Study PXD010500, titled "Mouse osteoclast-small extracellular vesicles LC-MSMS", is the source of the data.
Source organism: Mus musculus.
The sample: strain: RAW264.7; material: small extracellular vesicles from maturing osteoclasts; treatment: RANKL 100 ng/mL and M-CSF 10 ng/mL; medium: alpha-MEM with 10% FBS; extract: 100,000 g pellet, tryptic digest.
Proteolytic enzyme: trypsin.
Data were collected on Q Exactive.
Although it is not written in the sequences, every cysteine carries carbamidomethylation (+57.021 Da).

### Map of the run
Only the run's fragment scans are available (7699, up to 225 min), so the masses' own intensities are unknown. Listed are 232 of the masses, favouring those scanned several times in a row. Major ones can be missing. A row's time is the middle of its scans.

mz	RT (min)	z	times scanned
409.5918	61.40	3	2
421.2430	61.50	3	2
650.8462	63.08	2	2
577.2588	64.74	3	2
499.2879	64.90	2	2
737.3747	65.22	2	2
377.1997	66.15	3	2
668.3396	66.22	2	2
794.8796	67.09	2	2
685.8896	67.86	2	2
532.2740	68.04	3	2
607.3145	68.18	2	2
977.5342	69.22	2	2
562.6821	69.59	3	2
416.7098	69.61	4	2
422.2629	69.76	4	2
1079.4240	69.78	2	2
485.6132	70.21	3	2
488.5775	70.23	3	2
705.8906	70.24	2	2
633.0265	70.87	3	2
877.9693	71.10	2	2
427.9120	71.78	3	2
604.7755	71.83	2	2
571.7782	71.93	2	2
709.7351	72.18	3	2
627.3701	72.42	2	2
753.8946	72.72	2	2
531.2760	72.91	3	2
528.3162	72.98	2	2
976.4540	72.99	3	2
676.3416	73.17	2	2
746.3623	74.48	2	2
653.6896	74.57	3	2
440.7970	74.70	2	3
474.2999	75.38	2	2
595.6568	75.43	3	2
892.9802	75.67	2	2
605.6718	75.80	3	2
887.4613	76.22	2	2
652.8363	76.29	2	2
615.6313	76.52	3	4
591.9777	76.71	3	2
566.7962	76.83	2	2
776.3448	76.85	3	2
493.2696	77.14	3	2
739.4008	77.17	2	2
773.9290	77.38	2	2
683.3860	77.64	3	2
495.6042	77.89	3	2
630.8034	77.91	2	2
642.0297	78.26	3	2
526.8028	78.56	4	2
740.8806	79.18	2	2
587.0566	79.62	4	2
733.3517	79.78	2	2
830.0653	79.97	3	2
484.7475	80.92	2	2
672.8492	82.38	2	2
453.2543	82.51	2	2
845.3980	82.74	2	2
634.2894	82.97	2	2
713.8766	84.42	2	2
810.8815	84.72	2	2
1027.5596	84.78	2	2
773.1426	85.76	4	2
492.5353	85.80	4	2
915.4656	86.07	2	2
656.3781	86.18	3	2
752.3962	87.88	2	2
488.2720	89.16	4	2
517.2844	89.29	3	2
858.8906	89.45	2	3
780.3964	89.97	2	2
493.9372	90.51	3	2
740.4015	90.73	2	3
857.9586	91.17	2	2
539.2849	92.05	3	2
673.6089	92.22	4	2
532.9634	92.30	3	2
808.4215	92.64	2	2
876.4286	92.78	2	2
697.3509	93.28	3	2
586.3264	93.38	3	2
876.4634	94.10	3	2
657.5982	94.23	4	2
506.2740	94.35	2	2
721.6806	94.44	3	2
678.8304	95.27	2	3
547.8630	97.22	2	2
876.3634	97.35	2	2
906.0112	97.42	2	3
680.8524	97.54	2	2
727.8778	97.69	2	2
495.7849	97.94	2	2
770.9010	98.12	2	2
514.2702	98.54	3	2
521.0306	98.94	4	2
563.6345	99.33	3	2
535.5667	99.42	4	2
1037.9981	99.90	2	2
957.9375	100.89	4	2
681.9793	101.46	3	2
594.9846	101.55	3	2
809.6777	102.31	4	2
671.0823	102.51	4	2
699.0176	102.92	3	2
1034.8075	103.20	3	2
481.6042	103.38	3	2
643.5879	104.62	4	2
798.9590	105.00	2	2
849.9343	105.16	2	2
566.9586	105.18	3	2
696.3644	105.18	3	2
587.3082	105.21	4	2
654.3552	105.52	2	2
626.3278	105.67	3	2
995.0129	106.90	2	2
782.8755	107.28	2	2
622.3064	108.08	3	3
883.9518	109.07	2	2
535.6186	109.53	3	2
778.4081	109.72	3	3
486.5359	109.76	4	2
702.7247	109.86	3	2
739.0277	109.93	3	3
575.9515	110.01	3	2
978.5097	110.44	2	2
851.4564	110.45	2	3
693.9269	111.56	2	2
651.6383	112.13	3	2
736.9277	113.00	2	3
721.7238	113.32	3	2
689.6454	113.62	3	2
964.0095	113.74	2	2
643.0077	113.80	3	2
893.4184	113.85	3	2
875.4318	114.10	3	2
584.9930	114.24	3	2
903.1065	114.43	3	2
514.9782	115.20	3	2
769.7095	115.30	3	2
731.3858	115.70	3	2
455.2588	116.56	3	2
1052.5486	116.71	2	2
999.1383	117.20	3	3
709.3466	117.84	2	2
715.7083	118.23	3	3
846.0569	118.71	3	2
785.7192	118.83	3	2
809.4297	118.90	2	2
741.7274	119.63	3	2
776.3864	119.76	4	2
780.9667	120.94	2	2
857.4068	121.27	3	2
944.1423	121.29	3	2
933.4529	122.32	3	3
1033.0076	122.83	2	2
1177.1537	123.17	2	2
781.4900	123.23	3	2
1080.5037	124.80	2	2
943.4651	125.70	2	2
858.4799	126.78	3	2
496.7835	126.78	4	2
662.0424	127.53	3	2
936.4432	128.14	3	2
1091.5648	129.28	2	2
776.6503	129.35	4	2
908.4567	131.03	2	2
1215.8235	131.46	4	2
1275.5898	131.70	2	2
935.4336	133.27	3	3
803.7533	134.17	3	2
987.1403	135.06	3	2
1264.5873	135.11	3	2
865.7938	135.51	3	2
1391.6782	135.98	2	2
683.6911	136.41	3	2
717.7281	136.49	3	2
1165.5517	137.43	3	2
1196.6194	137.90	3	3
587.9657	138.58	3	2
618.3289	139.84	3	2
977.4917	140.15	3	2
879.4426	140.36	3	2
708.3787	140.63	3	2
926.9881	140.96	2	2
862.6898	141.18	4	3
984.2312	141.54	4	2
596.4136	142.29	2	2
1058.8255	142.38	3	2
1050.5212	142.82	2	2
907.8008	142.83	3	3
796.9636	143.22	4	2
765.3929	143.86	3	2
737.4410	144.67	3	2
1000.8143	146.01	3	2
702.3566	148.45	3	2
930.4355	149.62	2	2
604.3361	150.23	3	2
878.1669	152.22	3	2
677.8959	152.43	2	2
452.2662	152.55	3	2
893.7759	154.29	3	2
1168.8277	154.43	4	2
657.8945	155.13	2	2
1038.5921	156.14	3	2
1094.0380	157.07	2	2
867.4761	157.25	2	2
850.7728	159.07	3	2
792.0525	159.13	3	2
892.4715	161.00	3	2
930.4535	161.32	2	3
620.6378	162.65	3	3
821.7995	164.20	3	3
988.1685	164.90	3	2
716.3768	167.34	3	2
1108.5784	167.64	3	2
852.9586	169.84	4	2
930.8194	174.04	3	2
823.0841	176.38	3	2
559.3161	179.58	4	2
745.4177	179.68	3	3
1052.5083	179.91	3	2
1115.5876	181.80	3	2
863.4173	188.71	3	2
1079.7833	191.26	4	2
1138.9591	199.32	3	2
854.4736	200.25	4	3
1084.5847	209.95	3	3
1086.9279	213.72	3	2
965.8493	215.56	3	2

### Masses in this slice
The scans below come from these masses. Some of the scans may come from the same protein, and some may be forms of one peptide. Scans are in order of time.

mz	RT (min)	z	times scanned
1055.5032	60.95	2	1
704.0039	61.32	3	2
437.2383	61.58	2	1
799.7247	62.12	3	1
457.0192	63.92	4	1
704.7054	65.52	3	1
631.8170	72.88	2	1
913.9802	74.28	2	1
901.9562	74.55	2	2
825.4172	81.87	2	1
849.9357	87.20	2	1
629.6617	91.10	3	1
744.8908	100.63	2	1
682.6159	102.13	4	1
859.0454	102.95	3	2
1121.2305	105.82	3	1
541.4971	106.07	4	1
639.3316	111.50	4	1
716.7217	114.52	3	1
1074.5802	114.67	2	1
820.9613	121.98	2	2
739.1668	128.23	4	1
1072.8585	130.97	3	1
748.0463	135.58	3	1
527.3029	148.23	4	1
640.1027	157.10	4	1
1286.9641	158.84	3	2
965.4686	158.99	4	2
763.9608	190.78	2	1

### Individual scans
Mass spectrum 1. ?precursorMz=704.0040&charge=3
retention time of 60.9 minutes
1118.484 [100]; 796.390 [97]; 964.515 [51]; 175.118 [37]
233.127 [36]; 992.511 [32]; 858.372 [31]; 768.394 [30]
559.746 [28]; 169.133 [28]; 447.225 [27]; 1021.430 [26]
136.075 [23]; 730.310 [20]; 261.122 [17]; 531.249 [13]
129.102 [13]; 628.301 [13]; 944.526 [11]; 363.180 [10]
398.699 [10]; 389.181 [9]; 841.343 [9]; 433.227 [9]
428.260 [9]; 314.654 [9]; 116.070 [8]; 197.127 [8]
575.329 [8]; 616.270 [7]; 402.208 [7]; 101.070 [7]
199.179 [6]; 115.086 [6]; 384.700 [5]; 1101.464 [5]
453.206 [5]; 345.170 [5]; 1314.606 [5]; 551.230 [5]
Peptide: STGREPPAPVPYQNYYDR (prob. 99%)
Peak assignments:
| m/z | ion |
|---|---|
| 1118.484 | y8 |
| 796.390 | b8 |
| 964.515 | a10 |
| 175.118 | y1 |
| 233.127 | int PY-CO |
| 992.511 | b10 |
| 858.372 | y6 |
| 768.394 | a8 |
| 559.746 | y8++ |
| 169.133 | int PV-CO |
| 447.225 | b9++ |
| 1021.430 | y7 |
| 136.075 | Y immonium |
| 730.310 | y5 |
| 261.122 | int PY |
| 531.249 | b5 |
| 628.301 | b6 |
| 363.180 | b7++ |
| 398.699 | b8++ |
| 389.181 | int PYQ |
| 841.343 | y6-NH3 |
| 314.654 | b6++ |
| 197.127 | int PV |
| 616.270 | y4 |
| 402.208 | b4 |
| 101.070 | Q immonium |
| 1101.464 | y8-NH3 |
| 453.206 | y3 |
| 1314.606 | y10 |
| 551.230 | y8-NH3++ |

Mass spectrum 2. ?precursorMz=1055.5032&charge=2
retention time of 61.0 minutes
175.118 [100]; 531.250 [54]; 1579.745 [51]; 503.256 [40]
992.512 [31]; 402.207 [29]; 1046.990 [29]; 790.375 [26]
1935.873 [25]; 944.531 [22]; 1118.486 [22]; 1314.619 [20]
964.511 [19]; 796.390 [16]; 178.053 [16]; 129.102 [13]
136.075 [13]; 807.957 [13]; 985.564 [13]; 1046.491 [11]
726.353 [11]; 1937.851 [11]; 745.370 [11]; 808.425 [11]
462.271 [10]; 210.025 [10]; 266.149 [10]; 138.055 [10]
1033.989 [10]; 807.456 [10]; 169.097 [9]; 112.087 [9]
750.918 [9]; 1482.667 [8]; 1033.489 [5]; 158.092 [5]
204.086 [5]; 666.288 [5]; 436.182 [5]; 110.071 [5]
The same neutral mass as scan 1, in a different charge state and at about the same time. Shared peaks include that scan's b4, b5, b8, b10, y1 and y8.
Peptide: STGREPPAPVPYQNYYDR (prob. 90%)
Peak assignments:
| m/z | ion |
|---|---|
| 175.118 | y1 |
| 531.250 | b5 |
| 1579.745 | y13 |
| 503.256 | a5 |
| 992.512 | b10 |
| 402.207 | b4 |
| 1046.990 | prec-NH3++ |
| 790.375 | y13++ |
| 1935.873 | b17 |
| 1118.486 | y8 |
| 964.511 | a10 |
| 796.390 | b8 |
| 136.075 | Y immonium |
| 1046.491 | prec-H2O++ |
| 462.271 | int PPAPV |
| 266.149 | int PPA |
| 169.097 | int PA |
| 112.087 | R-NH3 immonium |
| 158.092 | y1-NH3 |
| 666.288 | int PYQNY |
| 436.182 | y3-NH3 |

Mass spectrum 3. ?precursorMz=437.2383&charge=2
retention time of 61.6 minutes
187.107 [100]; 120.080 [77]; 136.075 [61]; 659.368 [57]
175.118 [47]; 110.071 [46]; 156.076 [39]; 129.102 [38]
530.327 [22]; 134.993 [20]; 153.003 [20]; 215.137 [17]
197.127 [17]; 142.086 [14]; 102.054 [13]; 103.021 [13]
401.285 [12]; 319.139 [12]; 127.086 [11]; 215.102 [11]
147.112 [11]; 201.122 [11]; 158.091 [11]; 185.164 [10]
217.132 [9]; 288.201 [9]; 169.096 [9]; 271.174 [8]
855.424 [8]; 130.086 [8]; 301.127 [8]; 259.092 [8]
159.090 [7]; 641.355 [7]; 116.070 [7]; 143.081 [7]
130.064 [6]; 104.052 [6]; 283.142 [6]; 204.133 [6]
Peptide: DVEELLR (prob. 99%)
Peak assignments:
| m/z | ion |
|---|---|
| 187.107 | a2 |
| 659.368 | y5 |
| 175.118 | y1 |
| 530.327 | y4 |
| 102.054 | E immonium |
| 401.285 | y3 |
| 215.102 | b2 |
| 158.091 | y1-NH3 |
| 288.201 | y2 |
| 271.174 | y2-NH3 |
| 641.355 | y5-H2O |

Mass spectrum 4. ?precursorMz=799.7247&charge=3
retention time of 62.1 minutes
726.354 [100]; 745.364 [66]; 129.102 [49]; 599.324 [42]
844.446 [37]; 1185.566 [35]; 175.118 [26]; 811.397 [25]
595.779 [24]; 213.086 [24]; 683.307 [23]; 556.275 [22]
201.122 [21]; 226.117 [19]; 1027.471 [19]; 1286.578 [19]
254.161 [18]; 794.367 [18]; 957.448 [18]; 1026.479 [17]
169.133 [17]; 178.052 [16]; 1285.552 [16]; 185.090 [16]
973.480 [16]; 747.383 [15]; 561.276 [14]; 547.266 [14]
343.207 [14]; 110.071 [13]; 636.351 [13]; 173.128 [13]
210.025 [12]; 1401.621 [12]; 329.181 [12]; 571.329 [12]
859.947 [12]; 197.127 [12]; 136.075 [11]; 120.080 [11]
Peptide: RAAATQPDGKDTPDEPWAFPAR (prob. 90%)
Peak assignments:
| m/z | ion |
|---|---|
| 599.324 | b6 |
| 844.446 | y7 |
| 1185.566 | y10 |
| 175.118 | y1 |
| 811.397 | b8 |
| 556.275 | b11++ |
| 794.367 | b8-NH3 |
| 973.480 | y8 |
| 747.383 | y6 |
| 547.266 | b11-H2O++ |
| 343.207 | y3 |
| 1401.621 | y12 |
| 571.329 | a6 |
| 120.080 | F immonium |

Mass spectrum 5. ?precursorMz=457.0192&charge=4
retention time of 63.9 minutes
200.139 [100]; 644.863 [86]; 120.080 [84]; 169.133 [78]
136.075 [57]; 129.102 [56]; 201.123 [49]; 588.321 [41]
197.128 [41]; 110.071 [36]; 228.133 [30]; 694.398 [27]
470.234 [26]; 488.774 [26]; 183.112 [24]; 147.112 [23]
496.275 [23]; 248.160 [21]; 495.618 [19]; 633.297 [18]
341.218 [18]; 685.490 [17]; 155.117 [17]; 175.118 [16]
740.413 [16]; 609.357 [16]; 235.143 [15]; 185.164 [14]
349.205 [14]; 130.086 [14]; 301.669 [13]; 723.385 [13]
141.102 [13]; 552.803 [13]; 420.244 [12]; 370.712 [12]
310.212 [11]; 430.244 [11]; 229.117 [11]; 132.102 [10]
Peptide: NLLPVLAQHVAGPSRPR (prob. 99%)
Peak assignments:
| m/z | ion |
|---|---|
| 200.139 | a2 |
| 644.863 | y12++ |
| 169.133 | int PV-CO |
| 588.321 | y11++ |
| 197.128 | int PV |
| 110.071 | H immonium |
| 228.133 | b2 |
| 694.398 | y13++ |
| 488.774 | y9++ |
| 495.618 | y14+++ |
| 341.218 | b3 |
| 175.118 | y1 |
| 740.413 | y7 |
| 723.385 | y7-NH3 |
| 552.803 | y10++ |
| 420.244 | y8++ |
| 370.712 | y7++ |
| 310.212 | int LPV |
| 430.244 | y12+++ |

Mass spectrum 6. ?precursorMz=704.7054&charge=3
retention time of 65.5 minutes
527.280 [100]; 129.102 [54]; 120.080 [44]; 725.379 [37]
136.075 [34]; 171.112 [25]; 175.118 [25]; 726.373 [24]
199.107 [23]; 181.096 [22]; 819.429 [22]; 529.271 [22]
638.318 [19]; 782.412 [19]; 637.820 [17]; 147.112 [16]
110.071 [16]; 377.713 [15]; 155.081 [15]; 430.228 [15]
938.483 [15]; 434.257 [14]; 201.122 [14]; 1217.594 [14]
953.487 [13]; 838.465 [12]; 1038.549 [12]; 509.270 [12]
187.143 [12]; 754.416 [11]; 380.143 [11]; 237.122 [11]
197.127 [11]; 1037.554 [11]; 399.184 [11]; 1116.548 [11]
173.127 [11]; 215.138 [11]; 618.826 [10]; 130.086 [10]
Peptide: EKRDPGVITYDLPTPPGEK (prob. 99%)
Peak assignments:
| m/z | ion |
|---|---|
| 527.280 | y5 |
| 129.102 | y1-H2O |
| 725.379 | y7 |
| 136.075 | Y immonium |
| 171.112 | int PT-CO |
| 199.107 | int PT |
| 181.096 | int PT-H2O |
| 529.271 | b4 |
| 638.318 | b11++ isotope |
| 782.412 | b7 |
| 637.820 | b11++ |
| 147.112 | y1 |
| 155.081 | int PG |
| 430.228 | y4 |
| 1217.594 | y11 |
| 953.487 | y9 |
| 838.465 | y8 |
| 509.270 | y5-H2O |
| 187.143 | int IT-CO |
| 754.416 | a7 |
| 380.143 | int TYD |
| 197.127 | int IT-H2O |
| 1116.548 | y10 |
| 215.138 | int IT |
| 130.086 | y1-NH3 |

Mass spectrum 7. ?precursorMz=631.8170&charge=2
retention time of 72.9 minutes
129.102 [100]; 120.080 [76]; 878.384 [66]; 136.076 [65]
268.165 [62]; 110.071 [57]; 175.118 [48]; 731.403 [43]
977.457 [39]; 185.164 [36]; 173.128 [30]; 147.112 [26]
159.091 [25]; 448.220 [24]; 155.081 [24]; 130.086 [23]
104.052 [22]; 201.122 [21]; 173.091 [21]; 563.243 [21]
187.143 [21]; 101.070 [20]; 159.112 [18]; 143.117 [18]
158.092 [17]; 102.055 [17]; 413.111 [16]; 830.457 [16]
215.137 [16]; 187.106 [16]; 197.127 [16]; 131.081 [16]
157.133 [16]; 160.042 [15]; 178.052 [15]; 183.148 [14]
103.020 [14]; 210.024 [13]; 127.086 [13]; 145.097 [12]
Peptide: ATIVSVEDWDK (prob. 99%)
Peak assignments:
| m/z | ion |
|---|---|
| 129.102 | y1-H2O |
| 878.384 | y7 |
| 268.165 | b3-H2O |
| 977.457 | y8 |
| 147.112 | y1 |
| 159.091 | W immonium |
| 448.220 | y3 |
| 155.081 | b2-H2O |
| 130.086 | y1-NH3 |
| 173.091 | b2 |
| 563.243 | y4 |
| 102.055 | E immonium |
| 145.097 | a2 |

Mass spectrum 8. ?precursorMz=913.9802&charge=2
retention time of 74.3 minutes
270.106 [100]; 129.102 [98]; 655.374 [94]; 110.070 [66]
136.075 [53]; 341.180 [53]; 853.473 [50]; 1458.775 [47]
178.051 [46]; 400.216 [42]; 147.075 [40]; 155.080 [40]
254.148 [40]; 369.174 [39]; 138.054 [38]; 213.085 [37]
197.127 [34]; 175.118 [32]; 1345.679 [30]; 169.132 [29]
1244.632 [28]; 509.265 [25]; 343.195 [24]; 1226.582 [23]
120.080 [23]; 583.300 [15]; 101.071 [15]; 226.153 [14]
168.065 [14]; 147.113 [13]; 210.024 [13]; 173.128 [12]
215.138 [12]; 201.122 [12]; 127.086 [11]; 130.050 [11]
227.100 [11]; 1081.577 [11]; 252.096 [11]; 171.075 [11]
Peptide: DPGVITYDLPTPPGEKK (prob. 99%)
Peak assignments:
| m/z | ion |
|---|---|
| 270.106 | b3 |
| 129.102 | y1-H2O |
| 655.374 | y6 |
| 136.075 | Y immonium |
| 341.180 | a4 |
| 853.473 | y8 |
| 1458.775 | y13 |
| 155.080 | int PG |
| 254.148 | int PGV |
| 369.174 | b4 |
| 213.085 | b2 |
| 197.127 | int IT-H2O |
| 1345.679 | y12 |
| 1244.632 | y11 |
| 509.265 | int PPGEK |
| 583.300 | b6 |
| 147.113 | y1 |
| 215.138 | int IT |
| 127.086 | int PG-CO |
| 1081.577 | y10 |
| 252.096 | b3-H2O |

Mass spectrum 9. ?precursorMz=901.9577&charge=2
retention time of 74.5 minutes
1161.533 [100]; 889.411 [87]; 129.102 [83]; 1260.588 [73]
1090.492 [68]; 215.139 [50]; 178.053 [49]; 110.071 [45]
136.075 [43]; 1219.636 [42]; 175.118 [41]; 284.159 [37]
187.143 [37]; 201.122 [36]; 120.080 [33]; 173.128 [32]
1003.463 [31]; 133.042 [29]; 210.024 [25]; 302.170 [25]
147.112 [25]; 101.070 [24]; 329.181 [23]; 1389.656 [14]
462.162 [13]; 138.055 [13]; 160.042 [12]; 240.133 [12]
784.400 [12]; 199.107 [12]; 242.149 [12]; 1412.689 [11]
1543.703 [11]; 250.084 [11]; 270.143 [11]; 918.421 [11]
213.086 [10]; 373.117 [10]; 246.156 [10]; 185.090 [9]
Peptide: TLSLQVASNPIECSQR (prob. 99%)
Peak assignments:
| m/z | ion |
|---|---|
| 1161.533 | y10 |
| 889.411 | y7 |
| 1260.588 | y11 |
| 1090.492 | y9 |
| 215.139 | b2 |
| 175.118 | y1 |
| 284.159 | b3-H2O |
| 187.143 | a2 |
| 201.122 | int LS |
| 173.128 | int LS-CO |
| 1003.463 | y8 |
| 133.042 | C(cam) immonium |
| 302.170 | b3 |
| 101.070 | Q immonium |
| 329.181 | int SLQ |
| 242.149 | int LQ |

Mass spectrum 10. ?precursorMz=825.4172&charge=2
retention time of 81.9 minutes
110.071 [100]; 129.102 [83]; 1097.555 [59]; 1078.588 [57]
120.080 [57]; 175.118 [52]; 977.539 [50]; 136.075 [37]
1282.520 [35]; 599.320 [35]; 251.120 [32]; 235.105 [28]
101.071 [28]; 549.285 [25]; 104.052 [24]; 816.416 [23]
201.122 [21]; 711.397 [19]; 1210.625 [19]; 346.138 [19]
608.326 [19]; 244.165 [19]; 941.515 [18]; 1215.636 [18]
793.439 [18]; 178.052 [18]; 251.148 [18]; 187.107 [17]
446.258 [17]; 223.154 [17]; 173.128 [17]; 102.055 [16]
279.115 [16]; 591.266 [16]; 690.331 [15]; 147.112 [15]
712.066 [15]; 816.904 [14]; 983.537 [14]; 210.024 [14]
Peptide: DFTAHTGYEVLLQR (prob. 90%)
Peak assignments:
| m/z | ion |
|---|---|
| 110.071 | H immonium |
| 1078.588 | y9 |
| 120.080 | F immonium |
| 175.118 | y1 |
| 977.539 | y8 |
| 136.075 | Y immonium |
| 599.320 | y10-H2O++ |
| 235.105 | a2 |
| 101.071 | Q immonium |
| 816.416 | prec-H2O++ |
| 346.138 | b3-H2O |
| 608.326 | y10++ |
| 1215.636 | y10 |
| 102.055 | E immonium |
| 816.904 | prec-NH3++ |

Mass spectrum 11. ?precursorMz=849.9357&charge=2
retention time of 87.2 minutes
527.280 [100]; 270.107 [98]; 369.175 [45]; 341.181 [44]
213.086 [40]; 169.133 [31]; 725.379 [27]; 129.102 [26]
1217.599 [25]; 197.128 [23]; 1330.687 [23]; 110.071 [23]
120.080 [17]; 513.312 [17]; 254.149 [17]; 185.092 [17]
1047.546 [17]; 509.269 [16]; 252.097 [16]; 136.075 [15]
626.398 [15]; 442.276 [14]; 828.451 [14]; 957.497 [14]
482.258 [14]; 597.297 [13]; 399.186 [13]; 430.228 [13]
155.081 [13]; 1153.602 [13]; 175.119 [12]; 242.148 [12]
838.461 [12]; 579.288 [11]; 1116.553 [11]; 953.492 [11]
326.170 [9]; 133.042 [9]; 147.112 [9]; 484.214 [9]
Relative to scan 8, this peptide measures about 128.09 Da lighter. Recurring here: that scan's b2, b3, b4 and y1. Moved by the same mass: that scan's y6 to 527.280 (y5 here), y8 to 725.379 (y7 here), y10 to 953.492 (y9 here), y11 to 1116.553 (y10 here), y12 to 1217.599 (y11 here).
Peptide: DPGVITYDLPTPPGEK (prob. 99%)
Peak assignments:
| m/z | ion |
|---|---|
| 527.280 | y5 |
| 270.107 | b3 |
| 369.175 | b4 |
| 341.181 | a4 |
| 213.086 | b2 |
| 725.379 | y7 |
| 129.102 | y1-H2O |
| 1217.599 | y11 |
| 1330.687 | y12 |
| 254.149 | int PGV |
| 185.092 | a2 |
| 509.269 | y5-H2O |
| 252.097 | b3-H2O |
| 136.075 | Y immonium |
| 482.258 | b5 |
| 430.228 | y4 |
| 155.081 | int PG |
| 838.461 | y8 |
| 1116.553 | y10 |
| 953.492 | y9 |
| 326.170 | int DLP |
| 147.112 | y1 |

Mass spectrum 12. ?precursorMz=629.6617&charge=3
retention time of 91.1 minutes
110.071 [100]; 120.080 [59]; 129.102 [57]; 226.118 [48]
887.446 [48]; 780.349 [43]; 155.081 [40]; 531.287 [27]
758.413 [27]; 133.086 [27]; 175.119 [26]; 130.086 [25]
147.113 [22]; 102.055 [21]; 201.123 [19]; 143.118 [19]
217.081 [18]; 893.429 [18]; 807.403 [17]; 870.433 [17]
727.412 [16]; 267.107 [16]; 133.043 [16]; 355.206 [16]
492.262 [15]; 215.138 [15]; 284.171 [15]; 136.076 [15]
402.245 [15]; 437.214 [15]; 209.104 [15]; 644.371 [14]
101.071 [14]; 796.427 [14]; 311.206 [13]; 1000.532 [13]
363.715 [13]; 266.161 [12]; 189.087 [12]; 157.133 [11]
Peptide: RLELGTGCLENLENLR (prob. 99%)
Peak assignments:
| m/z | ion |
|---|---|
| 887.446 | b8 |
| 531.287 | y4 |
| 758.413 | y6 |
| 175.119 | y1 |
| 102.055 | E immonium |
| 870.433 | y7-NH3 |
| 727.412 | b7 |
| 133.043 | C(cam) immonium |
| 355.206 | b7-H2O++ |
| 402.245 | y3 |
| 644.371 | y5 |
| 1000.532 | b9 |

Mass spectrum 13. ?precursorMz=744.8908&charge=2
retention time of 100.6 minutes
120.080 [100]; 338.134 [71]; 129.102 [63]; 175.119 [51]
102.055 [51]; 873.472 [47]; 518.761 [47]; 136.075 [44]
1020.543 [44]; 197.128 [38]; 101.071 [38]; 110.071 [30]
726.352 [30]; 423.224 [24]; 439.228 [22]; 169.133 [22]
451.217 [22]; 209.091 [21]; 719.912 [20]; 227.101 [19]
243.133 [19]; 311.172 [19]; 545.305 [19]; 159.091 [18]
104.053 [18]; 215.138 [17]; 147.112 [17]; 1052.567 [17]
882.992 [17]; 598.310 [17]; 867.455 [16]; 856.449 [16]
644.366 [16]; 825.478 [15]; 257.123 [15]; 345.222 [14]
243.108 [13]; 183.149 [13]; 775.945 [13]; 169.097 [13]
Peptide: EPELFQTVAEGLR (prob. 99%)
Peak assignments:
| m/z | ion |
|---|---|
| 120.080 | F immonium |
| 338.134 | b3-H2O |
| 175.119 | y1 |
| 102.055 | a1 |
| 873.472 | y8 |
| 1020.543 | y9 |
| 101.071 | Q immonium |
| 726.352 | b6-H2O |
| 451.217 | b4-H2O |
| 209.091 | b2-H2O |
| 227.101 | b2 |
| 243.133 | int EL |
| 545.305 | y5 |
| 215.138 | int EL-CO |
| 856.449 | y8-NH3 |
| 644.366 | y6 |
| 345.222 | y3 |

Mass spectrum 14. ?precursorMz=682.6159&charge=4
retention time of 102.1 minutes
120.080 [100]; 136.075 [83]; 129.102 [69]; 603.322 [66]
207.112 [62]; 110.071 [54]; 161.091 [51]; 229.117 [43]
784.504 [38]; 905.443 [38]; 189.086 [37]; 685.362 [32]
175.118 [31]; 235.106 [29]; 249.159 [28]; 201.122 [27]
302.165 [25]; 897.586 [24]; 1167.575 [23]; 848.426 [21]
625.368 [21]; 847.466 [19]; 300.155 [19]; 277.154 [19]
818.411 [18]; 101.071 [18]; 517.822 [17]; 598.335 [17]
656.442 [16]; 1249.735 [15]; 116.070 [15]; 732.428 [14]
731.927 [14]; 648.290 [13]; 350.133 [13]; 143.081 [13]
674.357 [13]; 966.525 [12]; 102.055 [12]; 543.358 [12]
Peptide: TSFDSLKQQTENVGSAHIQLALALR (prob. 90%)
Peak assignments:
| m/z | ion |
|---|---|
| 120.080 | F immonium |
| 110.071 | H immonium |
| 161.091 | a2 |
| 784.504 | y7 |
| 189.086 | b2 |
| 175.118 | y1 |
| 897.586 | y8 |
| 625.368 | y12++ |
| 101.071 | Q immonium |
| 517.822 | y9++ |
| 656.442 | y6 |
| 1249.735 | y12 |
| 732.428 | y14++ isotope |
| 731.927 | y14++ |
| 350.133 | int SFD |
| 966.525 | y18-NH3++ |
| 102.055 | E immonium |
| 543.358 | y5 |

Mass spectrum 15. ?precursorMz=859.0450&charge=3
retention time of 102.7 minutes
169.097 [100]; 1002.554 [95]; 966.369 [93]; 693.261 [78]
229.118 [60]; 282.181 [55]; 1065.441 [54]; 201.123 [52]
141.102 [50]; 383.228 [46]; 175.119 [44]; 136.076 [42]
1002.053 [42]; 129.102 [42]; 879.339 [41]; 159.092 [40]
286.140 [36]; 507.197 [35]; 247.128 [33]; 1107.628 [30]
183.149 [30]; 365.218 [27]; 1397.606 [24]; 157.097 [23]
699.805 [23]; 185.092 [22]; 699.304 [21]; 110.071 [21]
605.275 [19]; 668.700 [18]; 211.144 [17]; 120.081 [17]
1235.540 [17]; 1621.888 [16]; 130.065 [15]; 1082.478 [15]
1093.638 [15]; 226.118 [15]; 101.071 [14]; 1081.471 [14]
Peptide: SPYNNRWYQMGIVSWGEGCDR (prob. 99%)
Peak assignments:
| m/z | ion |
|---|---|
| 966.369 | y8 |
| 693.261 | y6 |
| 1065.441 | y9 |
| 175.119 | y1 |
| 136.076 | Y immonium |
| 879.339 | y7 |
| 159.092 | W immonium |
| 507.197 | y4 |
| 1397.606 | b11 |
| 157.097 | a2 |
| 699.805 | b11++ isotope |
| 185.092 | b2 |
| 699.304 | b11++ |
| 605.275 | b9++ |
| 1235.540 | y11 |
| 101.071 | Q immonium |

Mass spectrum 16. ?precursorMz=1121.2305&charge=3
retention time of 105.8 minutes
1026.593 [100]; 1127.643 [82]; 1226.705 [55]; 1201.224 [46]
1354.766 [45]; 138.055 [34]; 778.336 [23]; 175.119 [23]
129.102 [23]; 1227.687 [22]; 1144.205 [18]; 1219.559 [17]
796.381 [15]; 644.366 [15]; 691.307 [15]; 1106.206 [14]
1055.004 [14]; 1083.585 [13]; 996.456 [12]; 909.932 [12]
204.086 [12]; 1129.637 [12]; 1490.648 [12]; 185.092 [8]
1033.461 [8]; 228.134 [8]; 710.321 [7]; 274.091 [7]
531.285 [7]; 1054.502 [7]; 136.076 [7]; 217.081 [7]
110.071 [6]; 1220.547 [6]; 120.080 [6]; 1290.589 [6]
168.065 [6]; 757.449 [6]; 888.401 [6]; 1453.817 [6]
Peptide: MKGSASESPSASVAEATTTDVQVTPTALLQLDR (prob. 99%)
Peak assignments:
| m/z | ion |
|---|---|
| 1026.593 | y9 |
| 1127.643 | y10 |
| 1226.705 | y11 |
| 1354.766 | y12 |
| 778.336 | b8 |
| 175.119 | y1 |
| 1219.559 | b13 |
| 644.366 | y5 |
| 691.307 | b7 |
| 185.092 | int SP |
| 1033.461 | b11 |
| 228.134 | int VQ |
| 710.321 | b15++ |
| 531.285 | y4 |
| 217.081 | int SE |
| 1290.589 | b14 |
| 757.449 | y6 |
| 888.401 | b19-H2O++ |
| 1453.817 | y13 |

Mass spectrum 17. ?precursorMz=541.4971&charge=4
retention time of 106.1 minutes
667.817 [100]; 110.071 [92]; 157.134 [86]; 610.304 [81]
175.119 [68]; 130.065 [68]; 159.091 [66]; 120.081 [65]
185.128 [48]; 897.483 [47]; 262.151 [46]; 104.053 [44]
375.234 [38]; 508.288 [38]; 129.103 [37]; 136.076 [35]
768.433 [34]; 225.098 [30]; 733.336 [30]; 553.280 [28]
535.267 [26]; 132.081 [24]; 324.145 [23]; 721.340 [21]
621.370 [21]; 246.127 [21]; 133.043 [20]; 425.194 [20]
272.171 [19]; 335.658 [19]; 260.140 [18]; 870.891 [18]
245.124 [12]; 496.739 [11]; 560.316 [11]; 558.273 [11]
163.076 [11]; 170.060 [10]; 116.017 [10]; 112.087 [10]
Peptide: TWHSWMDNIRDWCISR (prob. 99%)
Peak assignments:
| m/z | ion |
|---|---|
| 667.817 | y10++ |
| 110.071 | H immonium |
| 610.304 | y9++ |
| 175.119 | y1 |
| 159.091 | W immonium |
| 262.151 | y2 |
| 104.053 | M immonium |
| 375.234 | y3 |
| 225.098 | int HS |
| 733.336 | y11++ |
| 553.280 | y8++ |
| 535.267 | y4 |
| 324.145 | int WH |
| 721.340 | y5 |
| 133.043 | C(cam) immonium |
| 425.194 | b3 |
| 260.140 | a2 |
| 245.124 | y2-NH3 |
| 496.739 | y7++ |
| 112.087 | R-NH3 immonium |

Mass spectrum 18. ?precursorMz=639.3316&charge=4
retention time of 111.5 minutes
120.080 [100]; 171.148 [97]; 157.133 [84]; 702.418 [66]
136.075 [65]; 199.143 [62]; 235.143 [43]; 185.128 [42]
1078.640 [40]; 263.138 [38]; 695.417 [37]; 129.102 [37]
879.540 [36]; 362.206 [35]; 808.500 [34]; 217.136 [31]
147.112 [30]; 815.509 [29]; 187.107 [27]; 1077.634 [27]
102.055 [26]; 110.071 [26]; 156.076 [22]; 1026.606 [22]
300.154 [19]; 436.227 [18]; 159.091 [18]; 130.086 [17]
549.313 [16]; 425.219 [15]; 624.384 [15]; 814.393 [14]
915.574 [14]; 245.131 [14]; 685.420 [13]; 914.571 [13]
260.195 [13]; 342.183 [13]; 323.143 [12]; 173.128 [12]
Peptide: LADVDKDGLLDDEEFALANHLIK (prob. 90%)
Peak assignments:
| m/z | ion |
|---|---|
| 120.080 | F immonium |
| 157.133 | a2 |
| 185.128 | b2 |
| 695.417 | y6 |
| 129.102 | y1-H2O |
| 879.540 | y8 |
| 808.500 | y7 |
| 147.112 | y1 |
| 102.055 | E immonium |
| 110.071 | H immonium |
| 1026.606 | y9 |
| 300.154 | b3 |
| 436.227 | int LANH |
| 130.086 | y1-NH3 |
| 624.384 | y5 |
| 814.393 | b8 |
| 260.195 | y2 |
| 323.143 | int ANH |
Another precursor seems to contribute: VVYVLPMLTIK (2+), giving b2 199.143, b3 362.206, y6 702.418, y7 815.509, y8 914.571, y9 1077.634

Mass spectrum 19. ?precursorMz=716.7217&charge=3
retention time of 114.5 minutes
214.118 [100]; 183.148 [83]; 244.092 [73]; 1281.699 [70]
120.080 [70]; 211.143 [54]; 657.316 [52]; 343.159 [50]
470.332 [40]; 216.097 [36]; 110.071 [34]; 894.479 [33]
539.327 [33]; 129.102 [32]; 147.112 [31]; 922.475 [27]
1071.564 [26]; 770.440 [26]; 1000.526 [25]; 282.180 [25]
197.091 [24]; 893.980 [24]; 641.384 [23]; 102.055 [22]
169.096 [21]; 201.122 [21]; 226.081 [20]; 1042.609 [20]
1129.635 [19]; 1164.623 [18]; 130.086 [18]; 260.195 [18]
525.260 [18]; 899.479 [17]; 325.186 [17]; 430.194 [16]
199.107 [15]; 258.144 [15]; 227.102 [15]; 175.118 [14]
Peptide: NEVSLNPLPLATEEGNPLLK (prob. 99%)
Peak assignments:
| m/z | ion |
|---|---|
| 183.148 | int PL-CO |
| 244.092 | b2 |
| 1281.699 | y12 |
| 211.143 | int PL |
| 657.316 | b6 |
| 343.159 | b3 |
| 470.332 | y4 |
| 216.097 | a2 |
| 129.102 | y1-H2O |
| 147.112 | y1 |
| 1071.564 | y10 |
| 770.440 | y7 |
| 1000.526 | y9 |
| 282.180 | int PLA |
| 102.055 | E immonium |
| 201.122 | int SL |
| 226.081 | b2-H2O |
| 130.086 | y1-NH3 |
| 260.195 | y2 |
| 525.260 | b5-H2O |
| 899.479 | y8 |
| 325.186 | int LNP |
| 430.194 | b4 |

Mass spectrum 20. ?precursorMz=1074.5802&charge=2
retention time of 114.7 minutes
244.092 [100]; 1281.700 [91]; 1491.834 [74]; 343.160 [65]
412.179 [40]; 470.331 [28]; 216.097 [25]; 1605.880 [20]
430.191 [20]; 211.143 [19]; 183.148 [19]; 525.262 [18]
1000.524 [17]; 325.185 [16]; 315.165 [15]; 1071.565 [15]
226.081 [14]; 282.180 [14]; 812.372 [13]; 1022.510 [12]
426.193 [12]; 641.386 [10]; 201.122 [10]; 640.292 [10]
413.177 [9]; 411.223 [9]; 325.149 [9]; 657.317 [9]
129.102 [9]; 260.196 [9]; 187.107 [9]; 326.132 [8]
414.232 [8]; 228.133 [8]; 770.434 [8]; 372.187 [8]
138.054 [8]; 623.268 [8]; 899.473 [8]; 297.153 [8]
The same neutral mass as scan 19, in a different charge state and at about the same time. Recurring here: scan 19's b6, y2, y4, y7, y8, y9, y10 and y12.
Peptide: NEVSLNPLPLATEEGNPLLK (prob. 99%)
Peak assignments:
| m/z | ion |
|---|---|
| 244.092 | b2 |
| 1281.700 | y12 |
| 1491.834 | y14 |
| 343.160 | b3 |
| 412.179 | b4-H2O |
| 470.331 | y4 |
| 216.097 | a2 |
| 1605.880 | y15 |
| 430.191 | b4 |
| 211.143 | int PL |
| 183.148 | int PL-CO |
| 525.262 | b5-H2O |
| 1000.524 | y9 |
| 325.185 | int LNP |
| 315.165 | a3 |
| 1071.565 | y10 |
| 226.081 | b2-H2O |
| 282.180 | int PLA |
| 201.122 | int SL |
| 640.292 | b6-NH3 |
| 325.149 | b3-H2O |
| 657.317 | b6 |
| 129.102 | y1-H2O |
| 260.196 | y2 |
| 187.107 | int VS |
| 326.132 | b3-NH3 |
| 414.232 | int VSLN |
| 228.133 | int LN |
| 770.434 | y7 |
| 899.473 | y8 |

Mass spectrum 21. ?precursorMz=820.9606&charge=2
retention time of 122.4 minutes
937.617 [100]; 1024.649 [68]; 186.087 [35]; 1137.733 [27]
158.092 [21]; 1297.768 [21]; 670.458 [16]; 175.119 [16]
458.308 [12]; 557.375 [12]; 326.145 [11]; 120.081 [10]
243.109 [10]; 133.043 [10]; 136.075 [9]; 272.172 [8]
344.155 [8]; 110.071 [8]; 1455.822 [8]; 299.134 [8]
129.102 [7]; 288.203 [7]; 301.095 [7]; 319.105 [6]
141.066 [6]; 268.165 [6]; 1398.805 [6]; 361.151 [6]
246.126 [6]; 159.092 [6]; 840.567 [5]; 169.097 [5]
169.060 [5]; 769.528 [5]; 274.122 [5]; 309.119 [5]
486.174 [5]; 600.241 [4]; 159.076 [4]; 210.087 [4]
Peptide: NAGTCLSPAVIVGLLR (prob. 99%)
Peak assignments:
| m/z | ion |
|---|---|
| 937.617 | y9 |
| 1024.649 | y10 |
| 186.087 | b2 |
| 1137.733 | y11 |
| 158.092 | a2 |
| 1297.768 | y12 |
| 670.458 | y6 |
| 175.119 | y1 |
| 458.308 | y4 |
| 557.375 | y5 |
| 326.145 | b4-H2O |
| 243.109 | b3 |
| 133.043 | C(cam) immonium |
| 344.155 | b4 |
| 1455.822 | y14 |
| 288.203 | y2 |
| 301.095 | int GTC-H2O |
| 319.105 | int GTC |
| 141.066 | int GT-H2O |
| 268.165 | int PAV |
| 1398.805 | y13 |
| 361.151 | int CLS |
| 246.126 | int CL-CO |
| 840.567 | y8 |
| 169.097 | int PA |
| 169.060 | b2-NH3 |
| 769.528 | y7 |
| 274.122 | int CL |
| 486.174 | b5-H2O |
| 600.241 | b6-NH3 |
| 159.076 | int GT |

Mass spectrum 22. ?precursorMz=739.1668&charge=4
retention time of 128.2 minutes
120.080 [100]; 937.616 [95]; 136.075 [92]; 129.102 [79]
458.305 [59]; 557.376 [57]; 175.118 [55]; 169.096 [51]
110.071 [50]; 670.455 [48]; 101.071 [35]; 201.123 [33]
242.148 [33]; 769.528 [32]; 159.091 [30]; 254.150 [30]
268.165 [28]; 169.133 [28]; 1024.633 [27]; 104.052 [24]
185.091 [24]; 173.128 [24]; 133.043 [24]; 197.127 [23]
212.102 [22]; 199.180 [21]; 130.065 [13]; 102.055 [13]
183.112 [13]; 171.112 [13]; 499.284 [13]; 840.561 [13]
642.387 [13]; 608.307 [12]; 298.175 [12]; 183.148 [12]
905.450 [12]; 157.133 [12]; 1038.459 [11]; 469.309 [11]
Compared with scan 21, the neutral mass is about 1312.73 Da heavier. Shared peaks include scan 21's y1, y4, y5, y6, y7, y8, y9 and y10.
Peptide: GTIQVVTQGTSLKNAGTCLSPAVIVGLLR (prob. 90%)
Peak assignments:
| m/z | ion |
|---|---|
| 937.616 | y9 |
| 458.305 | y4 |
| 557.376 | y5 |
| 175.118 | y1 |
| 670.455 | y6 |
| 101.071 | Q immonium |
| 769.528 | y7 |
| 254.150 | b3-H2O |
| 268.165 | int PAV |
| 1024.633 | y10 |
| 133.043 | C(cam) immonium |
| 499.284 | b5 |
| 840.561 | y8 |
| 298.175 | int LSP |
| 469.309 | y9++ |

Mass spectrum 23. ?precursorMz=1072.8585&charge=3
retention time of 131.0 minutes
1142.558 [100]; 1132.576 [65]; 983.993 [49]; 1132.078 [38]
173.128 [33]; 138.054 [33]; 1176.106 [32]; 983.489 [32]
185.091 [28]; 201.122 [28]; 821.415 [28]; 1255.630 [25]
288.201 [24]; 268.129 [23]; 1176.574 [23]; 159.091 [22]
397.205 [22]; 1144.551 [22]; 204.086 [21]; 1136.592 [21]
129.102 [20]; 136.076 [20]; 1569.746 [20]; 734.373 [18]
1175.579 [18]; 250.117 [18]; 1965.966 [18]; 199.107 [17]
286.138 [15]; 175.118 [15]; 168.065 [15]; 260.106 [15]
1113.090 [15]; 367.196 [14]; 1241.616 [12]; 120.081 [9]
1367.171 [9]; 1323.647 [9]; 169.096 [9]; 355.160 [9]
Peptide: SLSPTSYMSPSLPALDWQLPSHSGPYELR (prob. 90%)
Peak assignments:
| m/z | ion |
|---|---|
| 1142.558 | y10 |
| 1132.576 | y20++ isotope |
| 983.993 | y17++ isotope |
| 1132.078 | y20++ |
| 173.128 | a2 |
| 983.489 | y17++ |
| 185.091 | int SP |
| 201.122 | b2 |
| 821.415 | y7 |
| 1255.630 | y11 |
| 288.201 | y2 |
| 268.129 | int SPT-H2O |
| 159.091 | W immonium |
| 397.205 | int PALD |
| 136.076 | Y immonium |
| 1569.746 | y13 |
| 734.373 | y6 |
| 1175.579 | y21++ |
| 1965.966 | y17 |
| 199.107 | int PT |
| 286.138 | int SPT |
| 175.118 | y1 |
| 367.196 | b4-H2O |
| 169.096 | int PA |

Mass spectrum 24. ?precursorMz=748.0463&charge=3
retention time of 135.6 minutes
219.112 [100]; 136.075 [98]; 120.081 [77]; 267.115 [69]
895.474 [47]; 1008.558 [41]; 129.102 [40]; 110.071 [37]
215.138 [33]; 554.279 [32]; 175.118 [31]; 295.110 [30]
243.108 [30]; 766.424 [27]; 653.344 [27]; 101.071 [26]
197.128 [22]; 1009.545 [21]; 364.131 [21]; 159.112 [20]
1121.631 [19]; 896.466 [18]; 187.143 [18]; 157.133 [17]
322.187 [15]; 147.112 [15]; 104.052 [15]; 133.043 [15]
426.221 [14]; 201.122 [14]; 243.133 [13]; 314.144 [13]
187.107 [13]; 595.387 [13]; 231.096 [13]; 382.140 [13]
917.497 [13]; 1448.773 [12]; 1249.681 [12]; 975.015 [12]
Peptide: YMSVNQAAQQLLEIVQNHR (prob. 90%)
Peak assignments:
| m/z | ion |
|---|---|
| 136.075 | Y immonium |
| 267.115 | a2 |
| 895.474 | y7 |
| 1008.558 | y8 |
| 110.071 | H immonium |
| 215.138 | int LE-CO |
| 554.279 | y4 |
| 175.118 | y1 |
| 295.110 | b2 |
| 243.108 | int NQ |
| 766.424 | y6 |
| 653.344 | y5 |
| 101.071 | Q immonium |
| 364.131 | b3-H2O |
| 159.112 | int SV-CO |
| 1121.631 | y9 |
| 104.052 | M immonium |
| 426.221 | y3 |
| 243.133 | int LE |
| 314.144 | int NQA |
| 187.107 | int SV |
| 382.140 | b3 |
| 1448.773 | y12 |
| 1249.681 | y10 |

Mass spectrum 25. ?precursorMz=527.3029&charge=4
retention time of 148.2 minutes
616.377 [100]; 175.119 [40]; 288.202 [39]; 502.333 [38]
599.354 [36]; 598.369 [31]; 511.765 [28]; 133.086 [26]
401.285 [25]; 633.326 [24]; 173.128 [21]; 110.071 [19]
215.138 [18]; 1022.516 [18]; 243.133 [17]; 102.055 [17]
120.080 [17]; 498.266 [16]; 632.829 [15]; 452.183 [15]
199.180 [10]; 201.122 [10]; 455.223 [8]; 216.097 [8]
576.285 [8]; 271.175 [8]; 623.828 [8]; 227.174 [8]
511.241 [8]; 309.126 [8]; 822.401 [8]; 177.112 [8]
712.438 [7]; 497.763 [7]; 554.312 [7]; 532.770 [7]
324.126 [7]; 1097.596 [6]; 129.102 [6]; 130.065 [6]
Peptide: GEHQKELSILELLNTLLR (prob. 99%)
Peak assignments:
| m/z | ion |
|---|---|
| 616.377 | y5 |
| 175.119 | y1 |
| 288.202 | y2 |
| 502.333 | y4 |
| 599.354 | y5-NH3 |
| 598.369 | y5-H2O |
| 511.765 | b9++ |
| 401.285 | y3 |
| 633.326 | b11++ isotope |
| 173.128 | int LS-CO |
| 110.071 | H immonium |
| 215.138 | int TL |
| 1022.516 | b9 |
| 243.133 | int EL |
| 102.055 | E immonium |
| 632.829 | b11++ |
| 452.183 | b4 |
| 199.180 | int IL-CO |
| 201.122 | int LS |
| 455.223 | b8++ |
| 216.097 | int NT |
| 271.175 | y2-NH3 |
| 623.828 | b11-H2O++ |
| 227.174 | int IL |
| 822.401 | b7 |
| 712.438 | y6-NH3 |
| 324.126 | b3 |

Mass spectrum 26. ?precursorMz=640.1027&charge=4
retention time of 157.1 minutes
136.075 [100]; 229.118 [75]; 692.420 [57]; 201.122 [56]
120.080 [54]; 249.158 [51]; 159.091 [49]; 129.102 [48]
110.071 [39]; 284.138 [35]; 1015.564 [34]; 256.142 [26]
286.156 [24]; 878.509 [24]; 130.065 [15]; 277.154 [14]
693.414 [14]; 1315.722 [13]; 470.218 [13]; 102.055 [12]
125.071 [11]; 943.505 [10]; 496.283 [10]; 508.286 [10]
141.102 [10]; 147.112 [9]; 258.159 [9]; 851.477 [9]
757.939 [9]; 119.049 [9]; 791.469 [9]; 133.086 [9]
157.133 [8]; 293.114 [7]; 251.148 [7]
Peptide: VEYIAPWWVVWLHSVPHLGLR (prob. 60%)
Peak assignments:
| m/z | ion |
|---|---|
| 136.075 | Y immonium |
| 229.118 | b2 |
| 692.420 | y6 |
| 201.122 | a2 |
| 159.091 | W immonium |
| 110.071 | H immonium |
| 284.138 | int PW |
| 1015.564 | y9 |
| 256.142 | int PW-CO |
| 878.509 | y8 |
| 102.055 | E immonium |
| 508.286 | y9++ |
| 791.469 | y7 |
| 251.148 | int LH |

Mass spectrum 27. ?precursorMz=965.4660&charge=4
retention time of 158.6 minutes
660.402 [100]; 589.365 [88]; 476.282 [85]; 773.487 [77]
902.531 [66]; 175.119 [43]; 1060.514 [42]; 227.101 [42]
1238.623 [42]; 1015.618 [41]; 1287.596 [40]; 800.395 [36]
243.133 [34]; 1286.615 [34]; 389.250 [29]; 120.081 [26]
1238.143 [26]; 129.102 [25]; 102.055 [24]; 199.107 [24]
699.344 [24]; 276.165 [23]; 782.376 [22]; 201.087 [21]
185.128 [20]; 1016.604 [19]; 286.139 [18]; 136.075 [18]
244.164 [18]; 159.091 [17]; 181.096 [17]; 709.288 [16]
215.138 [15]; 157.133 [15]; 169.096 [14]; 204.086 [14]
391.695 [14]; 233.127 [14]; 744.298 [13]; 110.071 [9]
Peptide: APASLCVTPYPEPSECSWKDPEAEAALELALSITR (prob. 90%)
Peak assignments:
| m/z | ion |
|---|---|
| 660.402 | y6 |
| 589.365 | y5 |
| 476.282 | y4 |
| 773.487 | y7 |
| 902.531 | y8 |
| 175.119 | y1 |
| 1060.514 | b10 |
| 227.101 | int PE |
| 1015.618 | y9 |
| 800.395 | b8 |
| 243.133 | int LE |
| 1286.615 | b12 |
| 389.250 | y3 |
| 102.055 | E immonium |
| 199.107 | int TP |
| 699.344 | b7 |
| 276.165 | y2 |
| 782.376 | b8-H2O |
| 201.087 | int EA |
| 185.128 | int AL |
| 136.075 | Y immonium |
| 159.091 | W immonium |
| 181.096 | int TP-H2O |
| 215.138 | int IT |
| 157.133 | int AL-CO |
| 169.096 | b2 |

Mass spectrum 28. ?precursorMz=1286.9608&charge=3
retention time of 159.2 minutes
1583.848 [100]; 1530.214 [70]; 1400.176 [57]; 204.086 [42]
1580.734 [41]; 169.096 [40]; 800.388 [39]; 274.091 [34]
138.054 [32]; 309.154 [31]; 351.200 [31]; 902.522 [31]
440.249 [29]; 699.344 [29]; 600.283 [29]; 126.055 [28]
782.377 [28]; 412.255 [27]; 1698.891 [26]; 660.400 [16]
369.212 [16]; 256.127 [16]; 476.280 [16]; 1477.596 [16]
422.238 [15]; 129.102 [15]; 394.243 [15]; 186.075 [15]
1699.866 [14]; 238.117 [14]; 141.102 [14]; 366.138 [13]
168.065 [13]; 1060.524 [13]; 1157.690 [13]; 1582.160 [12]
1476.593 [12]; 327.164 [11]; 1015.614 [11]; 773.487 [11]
Same neutral mass as scan 27, in a different charge state. The peaks in common include scan 27's b7, b8, b10, y4, y6, y7, y8 and y9.
Peptide: APASLCVTPYPEPSECSWKDPEAEAALELALSITR (prob. 90%)
Peak assignments:
| m/z | ion |
|---|---|
| 1583.848 | y15 |
| 1530.214 | y27++ |
| 1400.176 | y25++ |
| 1580.734 | y28++ |
| 169.096 | b2 |
| 800.388 | b8 |
| 309.154 | b4-H2O |
| 902.522 | y8 |
| 440.249 | b5 |
| 699.344 | b7 |
| 600.283 | b6 |
| 782.377 | b8-H2O |
| 412.255 | a5 |
| 1698.891 | y16 |
| 660.400 | y6 |
| 369.212 | int PASL |
| 256.127 | int PAS |
| 476.280 | y4 |
| 422.238 | b5-H2O |
| 238.117 | int PAS-H2O |
| 141.102 | a2 |
| 1060.524 | b10 |
| 1157.690 | y11 |
| 327.164 | b4 |
| 1015.614 | y9 |
| 773.487 | y7 |

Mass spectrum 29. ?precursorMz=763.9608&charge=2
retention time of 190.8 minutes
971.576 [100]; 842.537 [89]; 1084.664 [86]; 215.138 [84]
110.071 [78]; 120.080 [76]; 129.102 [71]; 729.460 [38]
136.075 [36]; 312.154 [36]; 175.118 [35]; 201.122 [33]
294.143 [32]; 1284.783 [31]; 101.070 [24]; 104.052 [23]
Peptide: ELSILELLNTLLR (prob. 99%)
Peak assignments:
| m/z | ion |
|---|---|
| 971.576 | y8 |
| 842.537 | y7 |
| 1084.664 | y9 |
| 215.138 | a2 |
| 729.460 | y6 |
| 312.154 | b3-H2O |
| 175.118 | y1 |
| 201.122 | int LS |
| 1284.783 | y11 |

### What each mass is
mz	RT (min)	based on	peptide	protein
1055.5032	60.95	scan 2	STGREPPAPVPYQNYYDR	Pstpip1
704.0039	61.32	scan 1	STGREPPAPVPYQNYYDR	Pstpip1
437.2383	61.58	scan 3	DVEELLR	Pstpip1
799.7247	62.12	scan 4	RAAATQPDGKDTPDEPWAFPAR	Snd1
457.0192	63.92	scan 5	NLLPVLAQHVAGPSRPR	Mybbp1a
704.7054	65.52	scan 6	EKRDPGVITYDLPTPPGEK	Vars1
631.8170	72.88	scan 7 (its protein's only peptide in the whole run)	ATIVSVEDWDK	Rnf123 (rests on one peptide)
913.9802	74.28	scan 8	DPGVITYDLPTPPGEKK	Vars1
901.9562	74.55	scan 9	TLSLQVASNPIECSQR	Nfatc1
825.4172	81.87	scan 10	DFTAHTGYEVLLQR	Pstpip1
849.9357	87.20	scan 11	DPGVITYDLPTPPGEK	Vars1
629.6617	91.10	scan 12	RLELGTGCLENLENLR	Cd180
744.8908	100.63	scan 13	EPELFQTVAEGLR	Ehd1
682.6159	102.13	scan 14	TSFDSLKQQTENVGSAHIQLALALR	Pstpip1
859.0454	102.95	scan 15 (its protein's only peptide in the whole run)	SPYNNRWYQMGIVSWGEGCDR	F2 of Bos taurus, a contaminant (rests on one peptide)
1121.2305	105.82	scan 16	MKGSASESPSASVAEATTTDVQVTPTALLQLDR	Rsl1d1
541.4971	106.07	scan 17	TWHSWMDNIRDWCISR	Vars1
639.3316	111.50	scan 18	LADVDKDGLLDDEEFALANHLIK	Ehd1
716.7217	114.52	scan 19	NEVSLNPLPLATEEGNPLLK	Slc1a5
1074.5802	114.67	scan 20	NEVSLNPLPLATEEGNPLLK	Slc1a5
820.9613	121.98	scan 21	NAGTCLSPAVIVGLLR	Phgdh
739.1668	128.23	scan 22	GTIQVVTQGTSLKNAGTCLSPAVIVGLLR	Phgdh
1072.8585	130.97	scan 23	SLSPTSYMSPSLPALDWQLPSHSGPYELR	Nfatc1
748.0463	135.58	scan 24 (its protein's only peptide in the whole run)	YMSVNQAAQQLLEIVQNHR	Dph5 (rests on one peptide)
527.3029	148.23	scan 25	GEHQKELSILELLNTLLR	Mybbp1a
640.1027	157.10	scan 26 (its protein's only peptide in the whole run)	VEYIAPWWVVWLHSVPHLGLR (uncertain)	Ttyh2, if the peptide is right (rests on one peptide)
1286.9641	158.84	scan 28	APASLCVTPYPEPSECSWKDPEAEAALELALSITR	Vars1
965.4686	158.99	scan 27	APASLCVTPYPEPSECSWKDPEAEAALELALSITR	Vars1
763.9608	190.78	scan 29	ELSILELLNTLLR	Mybbp1a

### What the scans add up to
- Scans 1, 2, 3, 10 and 14: 4 peptides of Proline-serine-threonine phosphatase-interacting protein 1 (Pstpip1, P97814). These scans cover residues 15-28, 38-44, 75-99 and 273-290 of its 415 residues.
- Scans 5, 25 and 29: 3 peptides of Myb-binding protein 1A (Mybbp1a, Q7TPV4). These scans cover residues 1006-1022 and 1074-1091 of its 1344 residues.
- Scans 6, 8, 11, 17, 27 and 28: 5 peptides of Valine--tRNA ligase (Vars1, Q9Z1Q9). These scans cover residues 270-289, 707-722 and 1081-1115 of its 1263 residues.
- Scans 9 and 23: 2 peptides of Nuclear factor of activated T-cells, cytoplasmic 1 (Nfatc1, O88942). These scans cover residues 402-430 and 576-591 of its 717 residues.
- Scans 13 and 18: 2 peptides of EH domain-containing protein 1 (Ehd1, Q9WVK4). These scans cover residues 14-26 and 487-509 of its 534 residues.
- Scans 21 and 22: 2 peptides of D-3-phosphoglycerate dehydrogenase (Phgdh, Q61753). These scans cover residues 352-380 of its 533 residues.